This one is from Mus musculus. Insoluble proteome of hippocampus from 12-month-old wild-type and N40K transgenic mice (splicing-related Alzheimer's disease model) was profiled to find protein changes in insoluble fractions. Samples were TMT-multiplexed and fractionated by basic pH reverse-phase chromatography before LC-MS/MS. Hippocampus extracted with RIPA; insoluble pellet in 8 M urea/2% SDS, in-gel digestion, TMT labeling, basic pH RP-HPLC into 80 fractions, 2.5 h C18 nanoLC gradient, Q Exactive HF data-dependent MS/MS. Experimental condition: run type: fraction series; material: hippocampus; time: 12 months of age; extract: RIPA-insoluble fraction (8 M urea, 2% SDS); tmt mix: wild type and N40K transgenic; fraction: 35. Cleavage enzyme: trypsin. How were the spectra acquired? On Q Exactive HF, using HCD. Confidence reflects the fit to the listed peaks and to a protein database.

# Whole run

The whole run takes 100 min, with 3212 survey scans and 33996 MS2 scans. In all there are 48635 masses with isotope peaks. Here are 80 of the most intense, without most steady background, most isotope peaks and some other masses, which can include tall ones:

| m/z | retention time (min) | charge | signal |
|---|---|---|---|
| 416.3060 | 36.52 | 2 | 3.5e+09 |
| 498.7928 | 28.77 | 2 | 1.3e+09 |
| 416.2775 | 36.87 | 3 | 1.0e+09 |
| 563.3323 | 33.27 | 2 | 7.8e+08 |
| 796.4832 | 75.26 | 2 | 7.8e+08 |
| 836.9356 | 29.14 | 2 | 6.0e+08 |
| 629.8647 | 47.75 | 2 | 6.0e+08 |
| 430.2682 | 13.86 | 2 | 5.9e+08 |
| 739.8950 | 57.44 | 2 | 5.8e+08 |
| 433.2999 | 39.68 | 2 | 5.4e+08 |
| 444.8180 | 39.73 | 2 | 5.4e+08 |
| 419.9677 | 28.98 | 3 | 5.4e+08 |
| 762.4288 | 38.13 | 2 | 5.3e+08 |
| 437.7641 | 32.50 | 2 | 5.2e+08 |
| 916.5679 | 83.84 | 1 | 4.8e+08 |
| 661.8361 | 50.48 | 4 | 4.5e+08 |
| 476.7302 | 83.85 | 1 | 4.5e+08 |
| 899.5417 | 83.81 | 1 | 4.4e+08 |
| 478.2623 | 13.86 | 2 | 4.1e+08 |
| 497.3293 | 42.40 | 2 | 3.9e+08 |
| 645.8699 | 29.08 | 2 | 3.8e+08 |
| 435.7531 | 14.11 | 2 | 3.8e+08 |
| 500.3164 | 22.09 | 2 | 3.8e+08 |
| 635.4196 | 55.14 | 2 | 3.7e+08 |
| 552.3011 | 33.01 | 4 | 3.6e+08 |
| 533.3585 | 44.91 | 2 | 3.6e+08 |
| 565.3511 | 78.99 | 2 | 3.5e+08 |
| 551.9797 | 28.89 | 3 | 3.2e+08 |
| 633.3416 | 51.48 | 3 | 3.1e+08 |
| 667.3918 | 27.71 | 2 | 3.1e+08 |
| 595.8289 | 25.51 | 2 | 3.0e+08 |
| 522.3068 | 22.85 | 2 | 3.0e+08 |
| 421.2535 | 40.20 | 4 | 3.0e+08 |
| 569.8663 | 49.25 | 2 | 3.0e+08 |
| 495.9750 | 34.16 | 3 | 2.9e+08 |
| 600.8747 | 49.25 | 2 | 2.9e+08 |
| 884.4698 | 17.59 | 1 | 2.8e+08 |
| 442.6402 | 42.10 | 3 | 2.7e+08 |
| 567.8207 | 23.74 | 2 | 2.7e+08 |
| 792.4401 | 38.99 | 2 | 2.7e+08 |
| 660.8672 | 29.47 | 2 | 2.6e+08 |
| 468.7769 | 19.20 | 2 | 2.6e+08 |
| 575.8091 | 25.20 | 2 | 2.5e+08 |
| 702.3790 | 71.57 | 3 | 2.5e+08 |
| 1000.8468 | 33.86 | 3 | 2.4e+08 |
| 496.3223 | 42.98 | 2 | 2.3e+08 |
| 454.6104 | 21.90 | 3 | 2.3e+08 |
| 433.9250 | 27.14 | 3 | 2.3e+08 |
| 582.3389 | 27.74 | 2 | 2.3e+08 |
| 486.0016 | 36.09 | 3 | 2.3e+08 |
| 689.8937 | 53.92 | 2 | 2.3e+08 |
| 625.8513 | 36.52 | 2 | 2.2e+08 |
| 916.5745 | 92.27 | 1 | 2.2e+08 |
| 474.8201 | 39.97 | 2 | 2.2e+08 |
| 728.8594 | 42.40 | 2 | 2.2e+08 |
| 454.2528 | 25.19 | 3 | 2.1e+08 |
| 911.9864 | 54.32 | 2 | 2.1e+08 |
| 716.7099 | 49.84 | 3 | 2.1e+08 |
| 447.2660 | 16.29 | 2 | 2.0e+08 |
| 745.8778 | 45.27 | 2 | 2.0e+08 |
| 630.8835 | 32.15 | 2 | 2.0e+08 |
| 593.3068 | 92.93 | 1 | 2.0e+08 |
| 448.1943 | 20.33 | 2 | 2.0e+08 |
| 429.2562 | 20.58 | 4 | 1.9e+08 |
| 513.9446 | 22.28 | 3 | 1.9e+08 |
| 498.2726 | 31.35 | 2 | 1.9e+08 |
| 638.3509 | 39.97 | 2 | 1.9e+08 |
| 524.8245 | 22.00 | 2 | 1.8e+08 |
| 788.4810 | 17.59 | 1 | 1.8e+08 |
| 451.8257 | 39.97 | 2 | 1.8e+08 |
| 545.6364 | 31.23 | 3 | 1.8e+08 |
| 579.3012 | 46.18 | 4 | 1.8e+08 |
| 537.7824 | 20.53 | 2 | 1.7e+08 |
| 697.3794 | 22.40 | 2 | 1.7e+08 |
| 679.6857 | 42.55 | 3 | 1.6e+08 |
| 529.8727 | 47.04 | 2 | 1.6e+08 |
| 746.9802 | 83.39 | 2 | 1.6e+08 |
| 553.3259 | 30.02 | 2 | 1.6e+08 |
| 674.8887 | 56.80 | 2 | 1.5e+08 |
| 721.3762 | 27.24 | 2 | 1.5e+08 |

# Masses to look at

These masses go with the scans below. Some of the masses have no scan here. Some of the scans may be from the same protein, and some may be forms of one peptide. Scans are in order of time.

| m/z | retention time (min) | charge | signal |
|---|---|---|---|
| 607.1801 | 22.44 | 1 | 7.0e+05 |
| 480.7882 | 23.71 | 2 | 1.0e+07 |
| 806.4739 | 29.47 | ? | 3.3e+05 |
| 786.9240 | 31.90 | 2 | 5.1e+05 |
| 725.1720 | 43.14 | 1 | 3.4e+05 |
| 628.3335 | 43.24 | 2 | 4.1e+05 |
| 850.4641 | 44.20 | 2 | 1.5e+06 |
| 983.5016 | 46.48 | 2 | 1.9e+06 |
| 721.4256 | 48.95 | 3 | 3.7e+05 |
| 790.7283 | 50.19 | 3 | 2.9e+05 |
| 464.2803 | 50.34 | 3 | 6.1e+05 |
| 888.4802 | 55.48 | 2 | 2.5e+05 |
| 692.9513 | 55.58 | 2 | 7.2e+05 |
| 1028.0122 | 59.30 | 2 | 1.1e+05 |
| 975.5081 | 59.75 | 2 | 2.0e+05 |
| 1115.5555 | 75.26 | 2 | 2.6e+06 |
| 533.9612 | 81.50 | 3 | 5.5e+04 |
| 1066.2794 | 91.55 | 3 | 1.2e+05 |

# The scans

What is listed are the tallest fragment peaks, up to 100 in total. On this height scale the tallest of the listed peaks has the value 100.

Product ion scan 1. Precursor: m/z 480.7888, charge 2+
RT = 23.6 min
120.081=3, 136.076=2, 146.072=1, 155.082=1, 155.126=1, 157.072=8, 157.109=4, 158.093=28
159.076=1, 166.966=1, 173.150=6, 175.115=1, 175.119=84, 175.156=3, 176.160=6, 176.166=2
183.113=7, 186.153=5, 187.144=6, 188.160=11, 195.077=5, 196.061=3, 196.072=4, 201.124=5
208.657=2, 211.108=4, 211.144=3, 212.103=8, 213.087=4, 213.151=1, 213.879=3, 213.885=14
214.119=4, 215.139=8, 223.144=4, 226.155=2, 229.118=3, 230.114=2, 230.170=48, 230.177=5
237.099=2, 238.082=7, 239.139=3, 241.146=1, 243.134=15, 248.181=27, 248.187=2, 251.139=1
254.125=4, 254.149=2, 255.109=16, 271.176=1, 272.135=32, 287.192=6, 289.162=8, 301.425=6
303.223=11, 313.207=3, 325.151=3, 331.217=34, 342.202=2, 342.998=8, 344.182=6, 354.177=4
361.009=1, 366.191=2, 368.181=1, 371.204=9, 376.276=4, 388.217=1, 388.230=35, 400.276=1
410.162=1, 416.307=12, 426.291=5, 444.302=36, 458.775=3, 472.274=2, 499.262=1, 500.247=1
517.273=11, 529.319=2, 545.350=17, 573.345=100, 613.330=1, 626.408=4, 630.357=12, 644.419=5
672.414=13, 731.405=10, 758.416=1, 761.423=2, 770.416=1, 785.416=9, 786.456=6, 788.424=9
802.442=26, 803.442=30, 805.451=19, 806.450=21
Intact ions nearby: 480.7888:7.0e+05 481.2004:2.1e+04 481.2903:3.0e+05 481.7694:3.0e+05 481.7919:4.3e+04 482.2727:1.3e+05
Top hit: [TMT6plex]-TGEIGVR
Reliability: favoured
What each peak is: y1 = 175.119, y5 = 573.345, b1 = 331.217, b3 = 517.273, b4 = 630.357, b6 = 786.456, y1-H2O = 157.109, y1-NH3 = 158.093, y6-NH3 = 613.330, b3-H2O = 499.262, a1 = 303.223, precursor-NH3++ = 472.274, tag ion = 230.170

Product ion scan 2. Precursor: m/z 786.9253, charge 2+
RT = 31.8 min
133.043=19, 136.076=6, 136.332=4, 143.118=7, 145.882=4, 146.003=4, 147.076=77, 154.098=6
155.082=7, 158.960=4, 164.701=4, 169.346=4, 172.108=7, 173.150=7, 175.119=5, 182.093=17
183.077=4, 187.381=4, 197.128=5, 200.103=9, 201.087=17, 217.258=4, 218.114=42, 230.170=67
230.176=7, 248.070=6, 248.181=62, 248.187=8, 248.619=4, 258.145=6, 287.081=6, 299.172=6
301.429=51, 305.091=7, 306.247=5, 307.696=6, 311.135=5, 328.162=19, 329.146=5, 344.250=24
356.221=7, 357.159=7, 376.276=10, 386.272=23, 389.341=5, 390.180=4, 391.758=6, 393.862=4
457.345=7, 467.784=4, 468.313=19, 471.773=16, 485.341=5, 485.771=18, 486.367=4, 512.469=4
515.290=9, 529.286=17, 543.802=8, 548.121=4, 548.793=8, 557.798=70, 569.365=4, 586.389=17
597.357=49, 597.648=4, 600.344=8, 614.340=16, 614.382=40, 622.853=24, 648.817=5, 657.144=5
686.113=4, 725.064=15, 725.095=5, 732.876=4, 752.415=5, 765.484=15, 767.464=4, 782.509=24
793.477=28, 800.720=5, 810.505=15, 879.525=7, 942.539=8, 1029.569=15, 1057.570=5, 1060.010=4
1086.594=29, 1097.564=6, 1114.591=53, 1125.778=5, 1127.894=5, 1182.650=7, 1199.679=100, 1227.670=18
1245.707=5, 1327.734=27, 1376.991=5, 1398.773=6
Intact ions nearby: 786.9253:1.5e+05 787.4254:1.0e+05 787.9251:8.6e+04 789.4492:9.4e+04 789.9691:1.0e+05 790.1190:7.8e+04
Top hit: [TMT6plex]-RVEPVC[Carbamidomethyl]SGLQAQ
Reliability: secure
What each peak is: y1 = 147.076, y2 = 218.114, b1 = 386.272, b2 = 485.341, b3 = 614.382, b5 = 810.505, b6++ = 485.771, b7 = 1057.570, b7++ = 529.286, b8 = 1114.591, b8++ = 557.798, b9 = 1227.670, b9++ = 614.340, y2-H2O = 200.103, y2-NH3 = 201.087, y3-H2O = 328.162, y3-NH3 = 329.146, b2-NH3 = 468.313, b3-NH3 = 597.357, b5-NH3 = 793.477, b8-NH3 = 1097.564, b8-H2O++ = 548.793, a2 = 457.345, a3 = 586.389, a5 = 782.509, a7 = 1029.569, a8 = 1086.594, a9 = 1199.679, int(SGL) = 258.145, int(C[Carbamidomethyl]SG-H2O) = 287.081, int(GLQ) = 299.172, int(C[Carbamidomethyl]SG) = 305.091, int(PVC[Carbamidomethyl]) = 357.159, imm. C(cam) = 133.043, tag ion = 230.170

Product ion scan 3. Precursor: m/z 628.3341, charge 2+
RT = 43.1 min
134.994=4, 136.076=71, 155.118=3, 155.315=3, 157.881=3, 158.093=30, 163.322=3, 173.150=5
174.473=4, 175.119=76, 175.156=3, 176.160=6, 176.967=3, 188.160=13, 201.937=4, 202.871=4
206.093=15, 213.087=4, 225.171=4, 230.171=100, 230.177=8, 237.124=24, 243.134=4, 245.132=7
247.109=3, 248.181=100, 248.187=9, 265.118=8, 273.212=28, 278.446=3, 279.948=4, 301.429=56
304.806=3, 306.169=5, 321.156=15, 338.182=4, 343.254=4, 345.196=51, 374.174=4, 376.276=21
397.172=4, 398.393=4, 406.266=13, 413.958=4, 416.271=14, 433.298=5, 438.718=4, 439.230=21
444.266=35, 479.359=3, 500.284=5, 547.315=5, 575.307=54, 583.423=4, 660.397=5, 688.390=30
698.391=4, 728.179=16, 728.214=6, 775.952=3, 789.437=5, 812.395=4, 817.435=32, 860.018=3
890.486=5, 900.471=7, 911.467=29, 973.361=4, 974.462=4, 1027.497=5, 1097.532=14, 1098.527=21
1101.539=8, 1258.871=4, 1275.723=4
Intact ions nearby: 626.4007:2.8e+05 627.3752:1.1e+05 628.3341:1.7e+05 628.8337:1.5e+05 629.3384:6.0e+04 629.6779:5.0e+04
Top hit: [TMT6plex]-DVMLETYR
Reliability: secure
What each peak is: y1 = 175.119, y2 = 338.182, y3 = 439.230, y6 = 812.395, y7 = 911.467, b1 = 345.196, b2 = 444.266, b3 = 575.307, b4 = 688.390, b5 = 817.435, y1-NH3 = 158.093, y2-NH3 = 321.156, b6-H2O = 900.471, a2 = 416.271, a3 = 547.315, a4 = 660.397, a5 = 789.437, int(TY-CO) = 237.124, int(LE) = 243.134, int(ML) = 245.132, int(TY-H2O) = 247.109, int(TY) = 265.118, int(MLE) = 374.174, imm. Y = 136.076, tag ion = 230.171

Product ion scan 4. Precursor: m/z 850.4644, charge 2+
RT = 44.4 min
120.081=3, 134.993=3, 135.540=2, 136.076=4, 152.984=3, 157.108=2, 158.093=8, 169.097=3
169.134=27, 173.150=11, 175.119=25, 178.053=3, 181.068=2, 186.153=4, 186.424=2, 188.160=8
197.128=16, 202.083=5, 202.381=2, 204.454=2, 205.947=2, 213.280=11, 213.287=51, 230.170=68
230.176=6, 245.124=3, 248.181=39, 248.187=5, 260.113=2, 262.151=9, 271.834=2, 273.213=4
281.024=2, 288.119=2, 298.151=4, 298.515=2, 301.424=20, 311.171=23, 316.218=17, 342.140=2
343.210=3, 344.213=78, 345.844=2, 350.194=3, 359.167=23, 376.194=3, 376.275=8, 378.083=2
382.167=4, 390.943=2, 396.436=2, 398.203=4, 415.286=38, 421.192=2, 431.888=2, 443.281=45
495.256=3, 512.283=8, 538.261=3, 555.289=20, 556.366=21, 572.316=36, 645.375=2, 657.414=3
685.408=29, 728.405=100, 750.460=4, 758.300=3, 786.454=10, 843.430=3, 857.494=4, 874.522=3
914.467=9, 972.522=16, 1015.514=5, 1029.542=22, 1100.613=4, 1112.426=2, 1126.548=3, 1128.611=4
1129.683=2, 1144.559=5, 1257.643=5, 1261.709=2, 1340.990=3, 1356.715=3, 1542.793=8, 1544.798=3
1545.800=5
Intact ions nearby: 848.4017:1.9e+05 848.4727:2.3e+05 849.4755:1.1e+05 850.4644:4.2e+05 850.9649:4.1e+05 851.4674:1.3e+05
Top hit: [TMT6plex]-NVLETADGVPVNSR
Reliability: secure
What each peak is: y1 = 175.119, y2 = 262.151, y3 = 376.194, y5 = 572.316, y7 = 728.405, y8 = 843.430, y9 = 914.467, y10 = 1015.514, y11 = 1144.559, y12 = 1257.643, y13 = 1356.715, b1 = 344.213, b2 = 443.281, b3 = 556.366, b4 = 685.408, b5 = 786.454, b6 = 857.494, b7 = 972.522, b8 = 1029.542, b9 = 1128.611, y1-H2O = 157.108, y1-NH3 = 158.093, y2-NH3 = 245.124, y3-NH3 = 359.167, y5-NH3 = 555.289, y11-H2O = 1126.548, a1 = 316.218, a2 = 415.286, a4 = 657.414, a9 = 1100.613, int(VP-CO) = 169.134, int(VP) = 197.128, int(NS) = 202.083, int(TAD) = 288.119, int(PVN) = 311.171, int(PVNS) = 398.203, tag ion = 230.170

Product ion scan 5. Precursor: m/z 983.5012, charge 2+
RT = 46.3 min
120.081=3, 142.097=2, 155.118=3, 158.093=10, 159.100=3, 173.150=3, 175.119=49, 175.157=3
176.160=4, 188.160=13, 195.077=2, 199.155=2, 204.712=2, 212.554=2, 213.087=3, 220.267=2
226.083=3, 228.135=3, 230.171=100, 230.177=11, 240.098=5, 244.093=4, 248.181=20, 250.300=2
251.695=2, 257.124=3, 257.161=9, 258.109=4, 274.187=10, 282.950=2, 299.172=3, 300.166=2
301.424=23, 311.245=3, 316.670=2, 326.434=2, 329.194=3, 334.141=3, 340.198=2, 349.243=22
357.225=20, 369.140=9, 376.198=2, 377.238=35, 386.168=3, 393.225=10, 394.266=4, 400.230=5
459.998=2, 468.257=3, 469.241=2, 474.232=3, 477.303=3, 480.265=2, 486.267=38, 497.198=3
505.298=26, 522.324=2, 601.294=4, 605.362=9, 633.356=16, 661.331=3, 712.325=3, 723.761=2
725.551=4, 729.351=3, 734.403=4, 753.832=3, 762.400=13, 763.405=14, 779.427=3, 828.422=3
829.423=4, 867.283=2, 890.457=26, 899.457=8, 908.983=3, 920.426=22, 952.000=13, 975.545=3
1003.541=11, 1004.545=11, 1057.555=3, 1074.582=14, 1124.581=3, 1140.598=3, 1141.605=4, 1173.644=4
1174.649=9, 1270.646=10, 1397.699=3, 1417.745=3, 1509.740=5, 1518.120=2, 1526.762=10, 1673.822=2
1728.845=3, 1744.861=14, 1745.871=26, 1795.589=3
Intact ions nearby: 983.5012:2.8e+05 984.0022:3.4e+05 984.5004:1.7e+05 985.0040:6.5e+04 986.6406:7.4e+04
Top hit: [TMT6plex]-FQQEQLAVQDEM[Oxidation]VR
Reliability: secure
What each peak is: y1 = 175.119, y2 = 274.187, b1 = 377.238, b2 = 505.298, b3 = 633.356, b4 = 762.400, b5 = 890.457, b6 = 1003.541, b7 = 1074.582, b8 = 1173.644, y1-NH3 = 158.093, y2-NH3 = 257.161, y3-CH4SO = 357.225, y4-CH4SO = 486.267, y5-CH4SO = 601.294, y6-CH4SO = 729.351, y7-CH4SO = 828.422, y8-CH4SO = 899.457, y10-CH4SO = 1140.598, y12-CH4SO = 1397.699, b7-NH3 = 1057.555, a1 = 349.243, a2 = 477.303, a3 = 605.362, a4 = 734.403, a6 = 975.545, int(AVQ) = 299.172, int(QQE) = 386.168, imm. F = 120.081, tag ion = 230.171, b6 M+1 = 1004.545, y10-CH4SO M+1 = 1141.605

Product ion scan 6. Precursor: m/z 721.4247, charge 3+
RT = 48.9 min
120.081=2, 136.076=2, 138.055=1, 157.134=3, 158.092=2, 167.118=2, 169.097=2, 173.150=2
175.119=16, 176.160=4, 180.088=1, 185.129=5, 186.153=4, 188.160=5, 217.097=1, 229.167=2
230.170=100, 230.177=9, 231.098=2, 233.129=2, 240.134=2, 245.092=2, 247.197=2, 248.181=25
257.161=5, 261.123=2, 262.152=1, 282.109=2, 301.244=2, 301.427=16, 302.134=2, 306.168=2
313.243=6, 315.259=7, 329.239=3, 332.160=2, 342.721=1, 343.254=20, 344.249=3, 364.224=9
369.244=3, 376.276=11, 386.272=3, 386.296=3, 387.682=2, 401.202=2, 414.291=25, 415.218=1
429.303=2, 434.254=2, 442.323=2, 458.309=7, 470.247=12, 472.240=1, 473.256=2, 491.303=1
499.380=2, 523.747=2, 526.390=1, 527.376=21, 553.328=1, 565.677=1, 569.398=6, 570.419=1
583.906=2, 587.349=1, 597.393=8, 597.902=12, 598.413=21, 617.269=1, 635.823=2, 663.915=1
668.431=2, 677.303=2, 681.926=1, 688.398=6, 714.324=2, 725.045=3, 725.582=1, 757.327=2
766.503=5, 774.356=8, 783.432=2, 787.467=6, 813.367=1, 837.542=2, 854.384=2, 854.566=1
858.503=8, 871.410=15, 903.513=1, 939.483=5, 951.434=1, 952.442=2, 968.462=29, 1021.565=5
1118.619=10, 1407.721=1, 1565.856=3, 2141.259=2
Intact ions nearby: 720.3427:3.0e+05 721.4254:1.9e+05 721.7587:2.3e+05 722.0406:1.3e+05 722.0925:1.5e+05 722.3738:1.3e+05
Top hit: [TMT6plex]-LALAPAAK[TMT6plex]PPPPGTC[Carbamidomethyl]SR
Reliability: secure
What each peak is: y1 = 175.119, y2 = 262.152, y6 = 677.303, y7 = 774.356, y7++ = 387.682, y8 = 871.410, y9 = 968.462, b1 = 343.254, b2 = 414.291, b3 = 527.376, b4 = 598.413, b6 = 766.503, b7 = 837.542, b8++ = 597.902, y1-NH3 = 158.092, y7-NH3 = 757.327, y8-NH3 = 854.384, y9-NH3 = 951.434, a1 = 315.259, a2 = 386.296, a3 = 499.380, a4 = 570.419, int(APA) = 240.134, int(PAAK[TMT6plex]) = 597.393, tag ion = 230.170

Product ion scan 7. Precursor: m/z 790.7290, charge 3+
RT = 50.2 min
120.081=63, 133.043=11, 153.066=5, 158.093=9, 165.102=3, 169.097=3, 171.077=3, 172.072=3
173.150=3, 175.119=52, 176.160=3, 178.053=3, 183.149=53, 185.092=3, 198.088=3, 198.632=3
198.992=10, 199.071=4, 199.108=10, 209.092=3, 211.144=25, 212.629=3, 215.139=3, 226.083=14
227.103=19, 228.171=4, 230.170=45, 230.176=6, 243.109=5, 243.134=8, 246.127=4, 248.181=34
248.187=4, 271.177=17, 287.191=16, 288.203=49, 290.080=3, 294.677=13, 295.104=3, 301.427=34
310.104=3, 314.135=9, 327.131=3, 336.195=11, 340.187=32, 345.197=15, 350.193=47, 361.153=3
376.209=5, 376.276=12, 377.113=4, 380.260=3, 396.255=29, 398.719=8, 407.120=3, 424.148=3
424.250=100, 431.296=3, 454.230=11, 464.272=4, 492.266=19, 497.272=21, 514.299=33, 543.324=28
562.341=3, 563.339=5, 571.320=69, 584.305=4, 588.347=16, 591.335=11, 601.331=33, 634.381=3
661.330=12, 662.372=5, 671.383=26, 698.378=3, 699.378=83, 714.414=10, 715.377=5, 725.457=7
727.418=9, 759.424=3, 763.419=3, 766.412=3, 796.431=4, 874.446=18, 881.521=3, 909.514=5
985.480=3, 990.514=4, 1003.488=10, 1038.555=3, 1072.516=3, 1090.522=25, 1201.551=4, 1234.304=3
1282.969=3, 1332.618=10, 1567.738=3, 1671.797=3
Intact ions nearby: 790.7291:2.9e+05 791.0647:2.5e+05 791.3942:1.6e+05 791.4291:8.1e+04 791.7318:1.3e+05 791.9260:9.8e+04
Top hit: [TMT6plex]-GHFQPLENQSEC[Carbamidomethyl]LSPELR
Reliability: secure
What each peak is: y1 = 175.119, y2 = 288.203, y4 = 514.299, y5 = 601.331, y6 = 714.414, y7 = 874.446, y8 = 1003.488, y9 = 1090.522, y11 = 1332.618, y14 = 1671.797, b1 = 287.191, b2 = 424.250, b2++ = 212.629, b3 = 571.320, b4 = 699.378, b4++ = 350.193, b5 = 796.431, b5++ = 398.719, b6 = 909.514, b7 = 1038.555, y1-NH3 = 158.093, y2-NH3 = 271.177, y4-NH3 = 497.272, y5-NH3 = 584.305, y8-H2O = 985.480, y9-H2O = 1072.516, y10-NH3 = 1201.551, a2 = 396.255, a3 = 543.324, a4 = 671.383, a6 = 881.521, int(PL-CO) = 183.149, int(SP) = 185.092, int(PE-CO) = 199.108, int(PE-H2O) = 209.092, int(PL) = 211.144, int(LE-CO) = 215.139, int(PE) = 227.103, int(NQ) = 243.109, int(LE) = 243.134, int(EC[Carbamidomethyl]) = 290.080, int(SPE) = 314.135, int(PLE) = 340.187, int(C[Carbamidomethyl]LS) = 361.153, int(SEC[Carbamidomethyl]) = 377.113, int(PLEN) = 454.230, imm. F = 120.081, imm. C(cam) = 133.043, tag ion = 230.170

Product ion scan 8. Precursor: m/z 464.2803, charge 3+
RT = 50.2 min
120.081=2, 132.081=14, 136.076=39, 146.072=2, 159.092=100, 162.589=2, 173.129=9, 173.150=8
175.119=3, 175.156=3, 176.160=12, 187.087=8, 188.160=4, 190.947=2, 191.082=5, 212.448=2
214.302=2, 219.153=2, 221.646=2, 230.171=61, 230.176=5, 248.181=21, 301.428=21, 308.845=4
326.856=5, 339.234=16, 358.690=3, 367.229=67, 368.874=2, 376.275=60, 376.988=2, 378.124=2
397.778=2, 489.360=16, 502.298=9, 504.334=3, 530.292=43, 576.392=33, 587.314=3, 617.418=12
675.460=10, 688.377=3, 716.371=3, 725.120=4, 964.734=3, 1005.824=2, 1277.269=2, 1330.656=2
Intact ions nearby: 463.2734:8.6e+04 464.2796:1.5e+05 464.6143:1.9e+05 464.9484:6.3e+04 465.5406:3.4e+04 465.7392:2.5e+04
Top hit: [TMT6plex]-HYWVSLK[TMT6plex]
Reliability: secure
What each peak is: y1 = 376.275, y2 = 489.360, y3 = 576.392, y4 = 675.460, b1 = 367.229, b2 = 530.292, b3 = 716.371, b3++ = 358.690, a1 = 339.234, a2 = 502.298, a3 = 688.377, imm. Y = 136.076, imm. W = 159.092, tag ion = 230.171

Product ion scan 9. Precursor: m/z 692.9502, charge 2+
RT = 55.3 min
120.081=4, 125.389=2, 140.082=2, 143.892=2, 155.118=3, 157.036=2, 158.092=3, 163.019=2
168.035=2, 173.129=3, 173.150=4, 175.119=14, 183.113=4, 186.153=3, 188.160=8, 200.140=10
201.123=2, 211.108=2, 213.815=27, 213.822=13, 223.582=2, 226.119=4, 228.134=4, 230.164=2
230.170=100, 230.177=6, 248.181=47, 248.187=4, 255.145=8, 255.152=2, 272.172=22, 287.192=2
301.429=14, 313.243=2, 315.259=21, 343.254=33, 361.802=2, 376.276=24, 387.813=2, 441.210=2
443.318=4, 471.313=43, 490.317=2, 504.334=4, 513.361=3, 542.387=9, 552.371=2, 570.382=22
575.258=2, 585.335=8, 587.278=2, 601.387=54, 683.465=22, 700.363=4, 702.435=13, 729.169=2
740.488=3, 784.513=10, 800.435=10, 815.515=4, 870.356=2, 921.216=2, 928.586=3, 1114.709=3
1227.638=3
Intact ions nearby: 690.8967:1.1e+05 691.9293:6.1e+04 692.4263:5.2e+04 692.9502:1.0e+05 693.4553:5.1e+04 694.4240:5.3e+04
Top hit: [TMT6plex]-LQVLTPQK[TMT6plex]
Reliability: secure
What each peak is: y1 = 376.276, y2 = 504.334, y3 = 601.387, y4 = 702.435, y5 = 815.515, b1 = 343.254, b2 = 471.313, b3 = 570.382, b4 = 683.465, b5 = 784.513, b3-H2O = 552.371, a1 = 315.259, a2 = 443.318, a3 = 542.387, int(QV-CO) = 200.140, int(PQ) = 226.119, int(QV) = 228.134, tag ion = 230.170

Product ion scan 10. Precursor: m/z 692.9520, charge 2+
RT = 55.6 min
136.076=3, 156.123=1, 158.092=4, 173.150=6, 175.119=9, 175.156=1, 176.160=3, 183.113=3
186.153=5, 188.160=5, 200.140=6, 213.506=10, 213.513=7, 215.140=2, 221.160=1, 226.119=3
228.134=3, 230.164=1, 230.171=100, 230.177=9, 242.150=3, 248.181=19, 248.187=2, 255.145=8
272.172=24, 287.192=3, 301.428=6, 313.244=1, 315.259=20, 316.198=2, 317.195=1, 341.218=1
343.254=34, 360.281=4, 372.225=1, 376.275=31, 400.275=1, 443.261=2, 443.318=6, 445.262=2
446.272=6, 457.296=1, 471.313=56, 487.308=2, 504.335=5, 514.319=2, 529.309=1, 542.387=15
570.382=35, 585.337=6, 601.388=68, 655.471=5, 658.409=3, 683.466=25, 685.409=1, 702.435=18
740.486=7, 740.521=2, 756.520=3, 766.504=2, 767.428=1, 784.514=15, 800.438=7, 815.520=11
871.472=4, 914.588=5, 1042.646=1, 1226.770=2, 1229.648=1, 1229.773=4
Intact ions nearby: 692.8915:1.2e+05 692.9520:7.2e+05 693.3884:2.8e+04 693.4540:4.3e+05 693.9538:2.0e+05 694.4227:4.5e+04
The same precursor as scan 9 and at about the same time. Recurring here: scan 9's b3, b4, b5, y1, y2, y3, y4 and y5.
Top hit: [TMT6plex]-LQVLTPQK[TMT6plex]
Reliability: secure
What each peak is: y1 = 376.275, y2 = 504.335, y3 = 601.388, y4 = 702.435, y5 = 815.520, y6 = 914.588, y7 = 1042.646, b1 = 343.254, b2 = 471.313, b3 = 570.382, b4 = 683.466, b5 = 784.514, y2-NH3 = 487.308, y4-NH3 = 685.409, b5-H2O = 766.504, a1 = 315.259, a2 = 443.318, a3 = 542.387, a4 = 655.471, a5 = 756.520, int(QV-CO) = 200.140, int(LT) = 215.140, int(PQ) = 226.119, int(QV) = 228.134, int(QVL) = 341.218, tag ion = 230.171

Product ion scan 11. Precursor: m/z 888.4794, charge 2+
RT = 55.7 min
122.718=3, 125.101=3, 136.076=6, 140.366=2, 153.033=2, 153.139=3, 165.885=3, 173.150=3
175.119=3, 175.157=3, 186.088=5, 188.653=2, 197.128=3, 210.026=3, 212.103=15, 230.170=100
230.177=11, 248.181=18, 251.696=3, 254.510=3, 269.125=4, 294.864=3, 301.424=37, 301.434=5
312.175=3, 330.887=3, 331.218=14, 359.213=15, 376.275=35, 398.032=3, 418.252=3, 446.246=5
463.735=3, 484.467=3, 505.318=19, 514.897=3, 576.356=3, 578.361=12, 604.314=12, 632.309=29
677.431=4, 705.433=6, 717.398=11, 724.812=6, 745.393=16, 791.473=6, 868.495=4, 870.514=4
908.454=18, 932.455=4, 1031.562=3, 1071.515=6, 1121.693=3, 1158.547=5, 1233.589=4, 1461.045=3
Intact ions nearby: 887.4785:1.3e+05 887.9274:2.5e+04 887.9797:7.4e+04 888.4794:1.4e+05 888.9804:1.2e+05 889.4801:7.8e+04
Top hit: [TMT6plex]-ESGELYYSIEK[TMT6plex]
Reliability: secure
What each peak is: y1 = 376.275, y2 = 505.318, y4 = 705.433, y5 = 868.495, y6 = 1031.562, b1 = 359.213, b2 = 446.246, b4 = 632.309, b5 = 745.393, b6 = 908.454, b7 = 1071.515, b8 = 1158.547, a1 = 331.218, a2 = 418.252, a4 = 604.314, a5 = 717.398, imm. Y = 136.076, tag ion = 230.170

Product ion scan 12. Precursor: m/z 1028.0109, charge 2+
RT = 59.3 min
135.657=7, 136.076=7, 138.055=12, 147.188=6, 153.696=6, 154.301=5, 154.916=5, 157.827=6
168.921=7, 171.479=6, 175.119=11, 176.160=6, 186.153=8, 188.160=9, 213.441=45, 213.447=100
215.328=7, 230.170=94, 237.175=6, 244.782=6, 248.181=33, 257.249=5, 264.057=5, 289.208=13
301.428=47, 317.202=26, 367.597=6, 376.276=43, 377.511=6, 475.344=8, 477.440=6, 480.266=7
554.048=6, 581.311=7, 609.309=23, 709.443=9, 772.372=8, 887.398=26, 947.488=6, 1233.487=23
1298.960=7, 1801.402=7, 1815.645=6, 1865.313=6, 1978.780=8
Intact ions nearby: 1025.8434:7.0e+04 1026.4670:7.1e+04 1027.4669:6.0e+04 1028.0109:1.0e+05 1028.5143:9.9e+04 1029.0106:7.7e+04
Top hit: [TMT6plex]-SYEYDEC[Carbamidomethyl]GLAYVK[TMT6plex]
Reliability: secure
What each peak is: y1 = 376.276, y2 = 475.344, y4 = 709.443, b1 = 317.202, b2 = 480.266, b3 = 609.309, b4 = 772.372, b5 = 887.398, b8 = 1233.487, a1 = 289.208, a3 = 581.311, imm. Y = 136.076, tag ion = 230.170

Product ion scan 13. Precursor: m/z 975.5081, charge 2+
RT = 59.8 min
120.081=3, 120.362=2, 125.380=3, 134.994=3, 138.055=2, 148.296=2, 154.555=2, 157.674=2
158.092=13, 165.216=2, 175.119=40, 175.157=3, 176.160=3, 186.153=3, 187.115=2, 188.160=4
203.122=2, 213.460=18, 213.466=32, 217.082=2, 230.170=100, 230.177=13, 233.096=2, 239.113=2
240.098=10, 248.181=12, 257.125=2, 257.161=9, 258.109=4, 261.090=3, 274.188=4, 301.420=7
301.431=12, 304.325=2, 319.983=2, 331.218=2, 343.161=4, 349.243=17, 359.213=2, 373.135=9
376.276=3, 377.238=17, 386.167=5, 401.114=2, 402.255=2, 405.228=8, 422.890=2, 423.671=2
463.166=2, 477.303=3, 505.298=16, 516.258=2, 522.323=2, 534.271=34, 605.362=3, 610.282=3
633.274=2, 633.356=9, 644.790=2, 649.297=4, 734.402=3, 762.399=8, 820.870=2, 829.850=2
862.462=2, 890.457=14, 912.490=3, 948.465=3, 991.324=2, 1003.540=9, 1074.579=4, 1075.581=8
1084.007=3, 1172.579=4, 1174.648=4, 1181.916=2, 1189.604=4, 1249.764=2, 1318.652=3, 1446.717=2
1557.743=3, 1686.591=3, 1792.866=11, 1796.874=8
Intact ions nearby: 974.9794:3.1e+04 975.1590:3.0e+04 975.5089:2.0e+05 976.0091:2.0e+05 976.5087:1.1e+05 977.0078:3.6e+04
Relative to scan 5, the neutral mass is about 15.99 Da lighter. The peaks in common include scan 5's b2, b3, b4, b5, b6, b7, y1 and y2.
Top hit: [TMT6plex]-FQQEQLAVQDEMVR
Reliability: secure
What each peak is: y1 = 175.119, y2 = 274.188, y3 = 405.228, y4 = 534.271, y5 = 649.297, b1 = 377.238, b2 = 505.298, b3 = 633.356, b4 = 762.399, b5 = 890.457, b6 = 1003.540, b7 = 1074.579, y1-NH3 = 158.092, y2-NH3 = 257.161, y4-H2O = 516.258, a1 = 349.243, a2 = 477.303, a3 = 605.362, a4 = 734.402, a5 = 862.462, int(VQD) = 343.161, int(QDE) = 373.135, int(QQE) = 386.167, imm. F = 120.081, tag ion = 230.170

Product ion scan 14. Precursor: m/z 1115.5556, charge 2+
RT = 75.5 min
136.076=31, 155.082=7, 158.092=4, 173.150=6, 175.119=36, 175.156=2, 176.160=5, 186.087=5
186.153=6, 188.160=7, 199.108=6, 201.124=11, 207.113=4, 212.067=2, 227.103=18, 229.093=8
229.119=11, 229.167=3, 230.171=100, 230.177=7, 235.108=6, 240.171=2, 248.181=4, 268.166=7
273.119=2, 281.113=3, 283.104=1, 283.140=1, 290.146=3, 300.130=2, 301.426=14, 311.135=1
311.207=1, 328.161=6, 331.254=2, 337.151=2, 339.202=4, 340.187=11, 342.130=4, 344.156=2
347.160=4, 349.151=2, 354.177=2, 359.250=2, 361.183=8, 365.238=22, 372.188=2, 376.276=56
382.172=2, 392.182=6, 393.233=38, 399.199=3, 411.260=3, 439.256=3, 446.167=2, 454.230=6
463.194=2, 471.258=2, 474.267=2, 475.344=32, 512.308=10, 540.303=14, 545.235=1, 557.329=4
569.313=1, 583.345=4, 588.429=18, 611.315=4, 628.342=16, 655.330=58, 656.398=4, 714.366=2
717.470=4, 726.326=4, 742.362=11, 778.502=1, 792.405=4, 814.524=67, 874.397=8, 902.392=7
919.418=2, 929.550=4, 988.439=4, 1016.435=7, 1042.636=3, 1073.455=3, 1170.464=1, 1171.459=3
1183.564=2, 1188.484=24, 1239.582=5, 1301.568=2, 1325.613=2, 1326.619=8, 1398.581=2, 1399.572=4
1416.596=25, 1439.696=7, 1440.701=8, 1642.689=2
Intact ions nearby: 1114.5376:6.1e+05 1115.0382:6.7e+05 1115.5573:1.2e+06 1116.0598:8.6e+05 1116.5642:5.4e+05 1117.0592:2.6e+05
Top hit: [TMT6plex]-YFDSC[Carbamidomethyl]NGDLDPEIVK[TMT6plex]
Reliability: probable
What each peak is: y1 = 376.276, y2 = 475.344, y3 = 588.429, y4 = 717.470, y5 = 814.524, y6 = 929.550, y7 = 1042.636, b1 = 393.233, b2 = 540.303, b3 = 655.330, b4 = 742.362, b5 = 902.392, b6 = 1016.435, b7 = 1073.455, b8 = 1188.484, b9 = 1301.568, b10 = 1416.596, b12 = 1642.689, y1-NH3 = 359.250, b8-H2O = 1170.464, b8-NH3 = 1171.459, b10-H2O = 1398.581, b10-NH3 = 1399.572, a1 = 365.238, a2 = 512.308, a4 = 714.366, a5 = 874.397, a6 = 988.439, int(PE-CO) = 199.108, int(DL-CO) = 201.124, int(PE) = 227.103, int(DL) = 229.119, int(PEI) = 340.187, int(DPE) = 342.130, int(PEIV) = 439.256, imm. Y = 136.076, tag ion = 230.171

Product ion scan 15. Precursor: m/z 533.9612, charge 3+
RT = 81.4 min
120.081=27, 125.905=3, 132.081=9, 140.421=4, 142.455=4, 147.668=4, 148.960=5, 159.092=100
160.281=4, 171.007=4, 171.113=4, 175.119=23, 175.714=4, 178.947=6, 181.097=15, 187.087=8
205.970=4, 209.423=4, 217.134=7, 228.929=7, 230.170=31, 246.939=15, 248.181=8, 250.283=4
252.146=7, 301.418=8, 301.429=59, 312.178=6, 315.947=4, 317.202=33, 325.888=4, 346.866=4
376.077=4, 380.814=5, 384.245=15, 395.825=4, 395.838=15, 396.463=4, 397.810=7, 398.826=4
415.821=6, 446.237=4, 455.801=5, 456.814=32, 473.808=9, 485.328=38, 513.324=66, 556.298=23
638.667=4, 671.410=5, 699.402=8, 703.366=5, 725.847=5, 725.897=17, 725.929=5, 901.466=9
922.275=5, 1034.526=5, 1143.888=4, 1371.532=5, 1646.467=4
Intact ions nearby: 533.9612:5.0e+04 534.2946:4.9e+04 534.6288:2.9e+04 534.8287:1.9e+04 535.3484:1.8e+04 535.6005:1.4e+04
Top hit: [TMT6plex]-SPVWPTFPFHR
Reliability: secure
What each peak is: y1 = 175.119, y2 = 312.178, y4 = 556.298, y5 = 703.366, y7 = 901.466, b1 = 317.202, b3 = 513.324, b4 = 699.402, a3 = 485.328, a4 = 671.410, imm. F = 120.081, imm. W = 159.092, tag ion = 230.170

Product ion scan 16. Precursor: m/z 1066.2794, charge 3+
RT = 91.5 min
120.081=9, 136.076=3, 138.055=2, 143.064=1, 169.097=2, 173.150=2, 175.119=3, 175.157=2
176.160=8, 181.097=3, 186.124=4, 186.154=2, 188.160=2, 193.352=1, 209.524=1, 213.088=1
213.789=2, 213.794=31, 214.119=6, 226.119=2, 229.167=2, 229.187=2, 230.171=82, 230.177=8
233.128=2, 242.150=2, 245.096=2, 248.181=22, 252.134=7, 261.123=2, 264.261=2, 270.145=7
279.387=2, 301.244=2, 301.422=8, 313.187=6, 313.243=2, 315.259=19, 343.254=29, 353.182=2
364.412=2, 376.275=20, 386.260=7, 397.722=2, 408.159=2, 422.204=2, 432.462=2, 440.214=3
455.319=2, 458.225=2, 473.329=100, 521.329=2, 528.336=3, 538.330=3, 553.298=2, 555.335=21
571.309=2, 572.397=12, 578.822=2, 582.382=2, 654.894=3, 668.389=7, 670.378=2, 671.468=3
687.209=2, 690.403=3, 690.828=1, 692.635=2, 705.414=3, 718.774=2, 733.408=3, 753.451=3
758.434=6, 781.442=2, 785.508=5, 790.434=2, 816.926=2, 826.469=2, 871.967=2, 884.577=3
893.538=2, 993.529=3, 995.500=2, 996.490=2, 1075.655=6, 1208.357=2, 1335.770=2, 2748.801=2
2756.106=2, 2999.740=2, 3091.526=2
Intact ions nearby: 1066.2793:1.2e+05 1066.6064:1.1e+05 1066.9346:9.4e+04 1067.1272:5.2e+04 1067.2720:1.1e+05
Top hit: [TMT6plex]-LPDYK[TMT6plex]PYPM[Oxidation]YPATTSLVNVVPK[TMT6plex]
Reliability: probable
What each peak is: y1 = 376.275, y2 = 473.329, y3 = 572.397, y4 = 671.468, y5 = 785.508, y6 = 884.577, b1 = 343.254, b3 = 555.335, b5 = 1075.655, b5++ = 538.330, b7 = 1335.770, b7++ = 668.389, b9++ = 790.434, b10++ = 871.967, y2-H2O = 455.319, a1 = 315.259, int(PA) = 169.097, int(VN-CO) = 186.124, int(PD) = 213.088, int(VN) = 214.119, int(PY-CO) = 233.128, int(PM[Oxidation]) = 245.096, int(PAT-H2O) = 252.134, int(PY) = 261.123, int(PAT) = 270.145, int(VNV) = 313.187, int(YPM[Oxidation]) = 408.159, int(PATTS) = 458.225, int(YK[TMT6plex]) = 521.329, int(PATTSL) = 571.309, int(PDYK[TMT6plex]) = 733.408, int(YK[TMT6plex]PY) = 781.442, int(PDYK[TMT6plex]PY) = 993.529, imm. Y = 136.076, tag ion = 230.171

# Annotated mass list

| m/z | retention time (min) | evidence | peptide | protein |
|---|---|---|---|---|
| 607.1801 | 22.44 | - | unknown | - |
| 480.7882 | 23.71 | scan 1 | [TMT6plex]-TGEIGVR (uncertain) | Tiam1, if the peptide is right |
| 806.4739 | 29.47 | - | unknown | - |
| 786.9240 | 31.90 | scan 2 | [TMT6plex]-RVEPVC[Carbamidomethyl]SGLQAQ | Chchd6 |
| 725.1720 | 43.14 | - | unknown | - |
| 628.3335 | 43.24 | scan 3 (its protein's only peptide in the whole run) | [TMT6plex]-DVMLETYR | Zfp933 (or a close relative) (rests on one peptide) |
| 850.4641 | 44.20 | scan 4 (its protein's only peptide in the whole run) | [TMT6plex]-NVLETADGVPVNSR | Dip2a (rests on one peptide) |
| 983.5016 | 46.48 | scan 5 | [TMT6plex]-FQQEQLAVQDEM[Oxidation]VR | Chchd6 |
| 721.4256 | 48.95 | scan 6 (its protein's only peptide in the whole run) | [TMT6plex]-LALAPAAK[TMT6plex]PPPPGTC[Carbamidomethyl]SR | Ctu1 (rests on one peptide) |
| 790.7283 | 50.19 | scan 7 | [TMT6plex]-GHFQPLENQSEC[Carbamidomethyl]LSPELR | Znf655 |
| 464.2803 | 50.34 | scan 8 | [TMT6plex]-HYWVSLK[TMT6plex] | Tiam1 |
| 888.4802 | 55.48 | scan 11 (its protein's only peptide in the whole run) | [TMT6plex]-ESGELYYSIEK[TMT6plex] | Tp53bp1 (rests on one peptide) |
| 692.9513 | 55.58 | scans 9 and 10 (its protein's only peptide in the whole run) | [TMT6plex]-LQVLTPQK[TMT6plex] | Cep83 (rests on one peptide) |
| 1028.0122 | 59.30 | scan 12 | [TMT6plex]-SYEYDEC[Carbamidomethyl]GLAYVK[TMT6plex] | Znf655 |
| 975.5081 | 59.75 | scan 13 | [TMT6plex]-FQQEQLAVQDEMVR | Chchd6 |
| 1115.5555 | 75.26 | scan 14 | [TMT6plex]-YFDSC[Carbamidomethyl]NGDLDPEIVK[TMT6plex] | Cdk5 |
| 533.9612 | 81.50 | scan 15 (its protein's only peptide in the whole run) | [TMT6plex]-SPVWPTFPFHR | Csdc2 (rests on one peptide) |
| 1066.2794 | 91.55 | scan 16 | [TMT6plex]-LPDYK[TMT6plex]PYPM[Oxidation]YPATTSLVNVVPK[TMT6plex] | Cdk5 |

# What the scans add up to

- Scans 2, 5 and 13: 2 peptides of MICOS complex subunit Mic25 (Chchd6, Q91VN4). These scans cover residues 128-141 and 230-241 of its 273 residues.
- Scans 7 and 12: 2 peptides of Zinc finger protein 655 (Znf655, Q9CZP3). These scans cover residues 15-32 and 388-400 of its 541 residues.
- Scans 14 and 16: 2 peptides of Cyclin-dependent kinase 5 (Cdk5, P49615). These scans cover residues 90-104 and 233-254 of its 292 residues.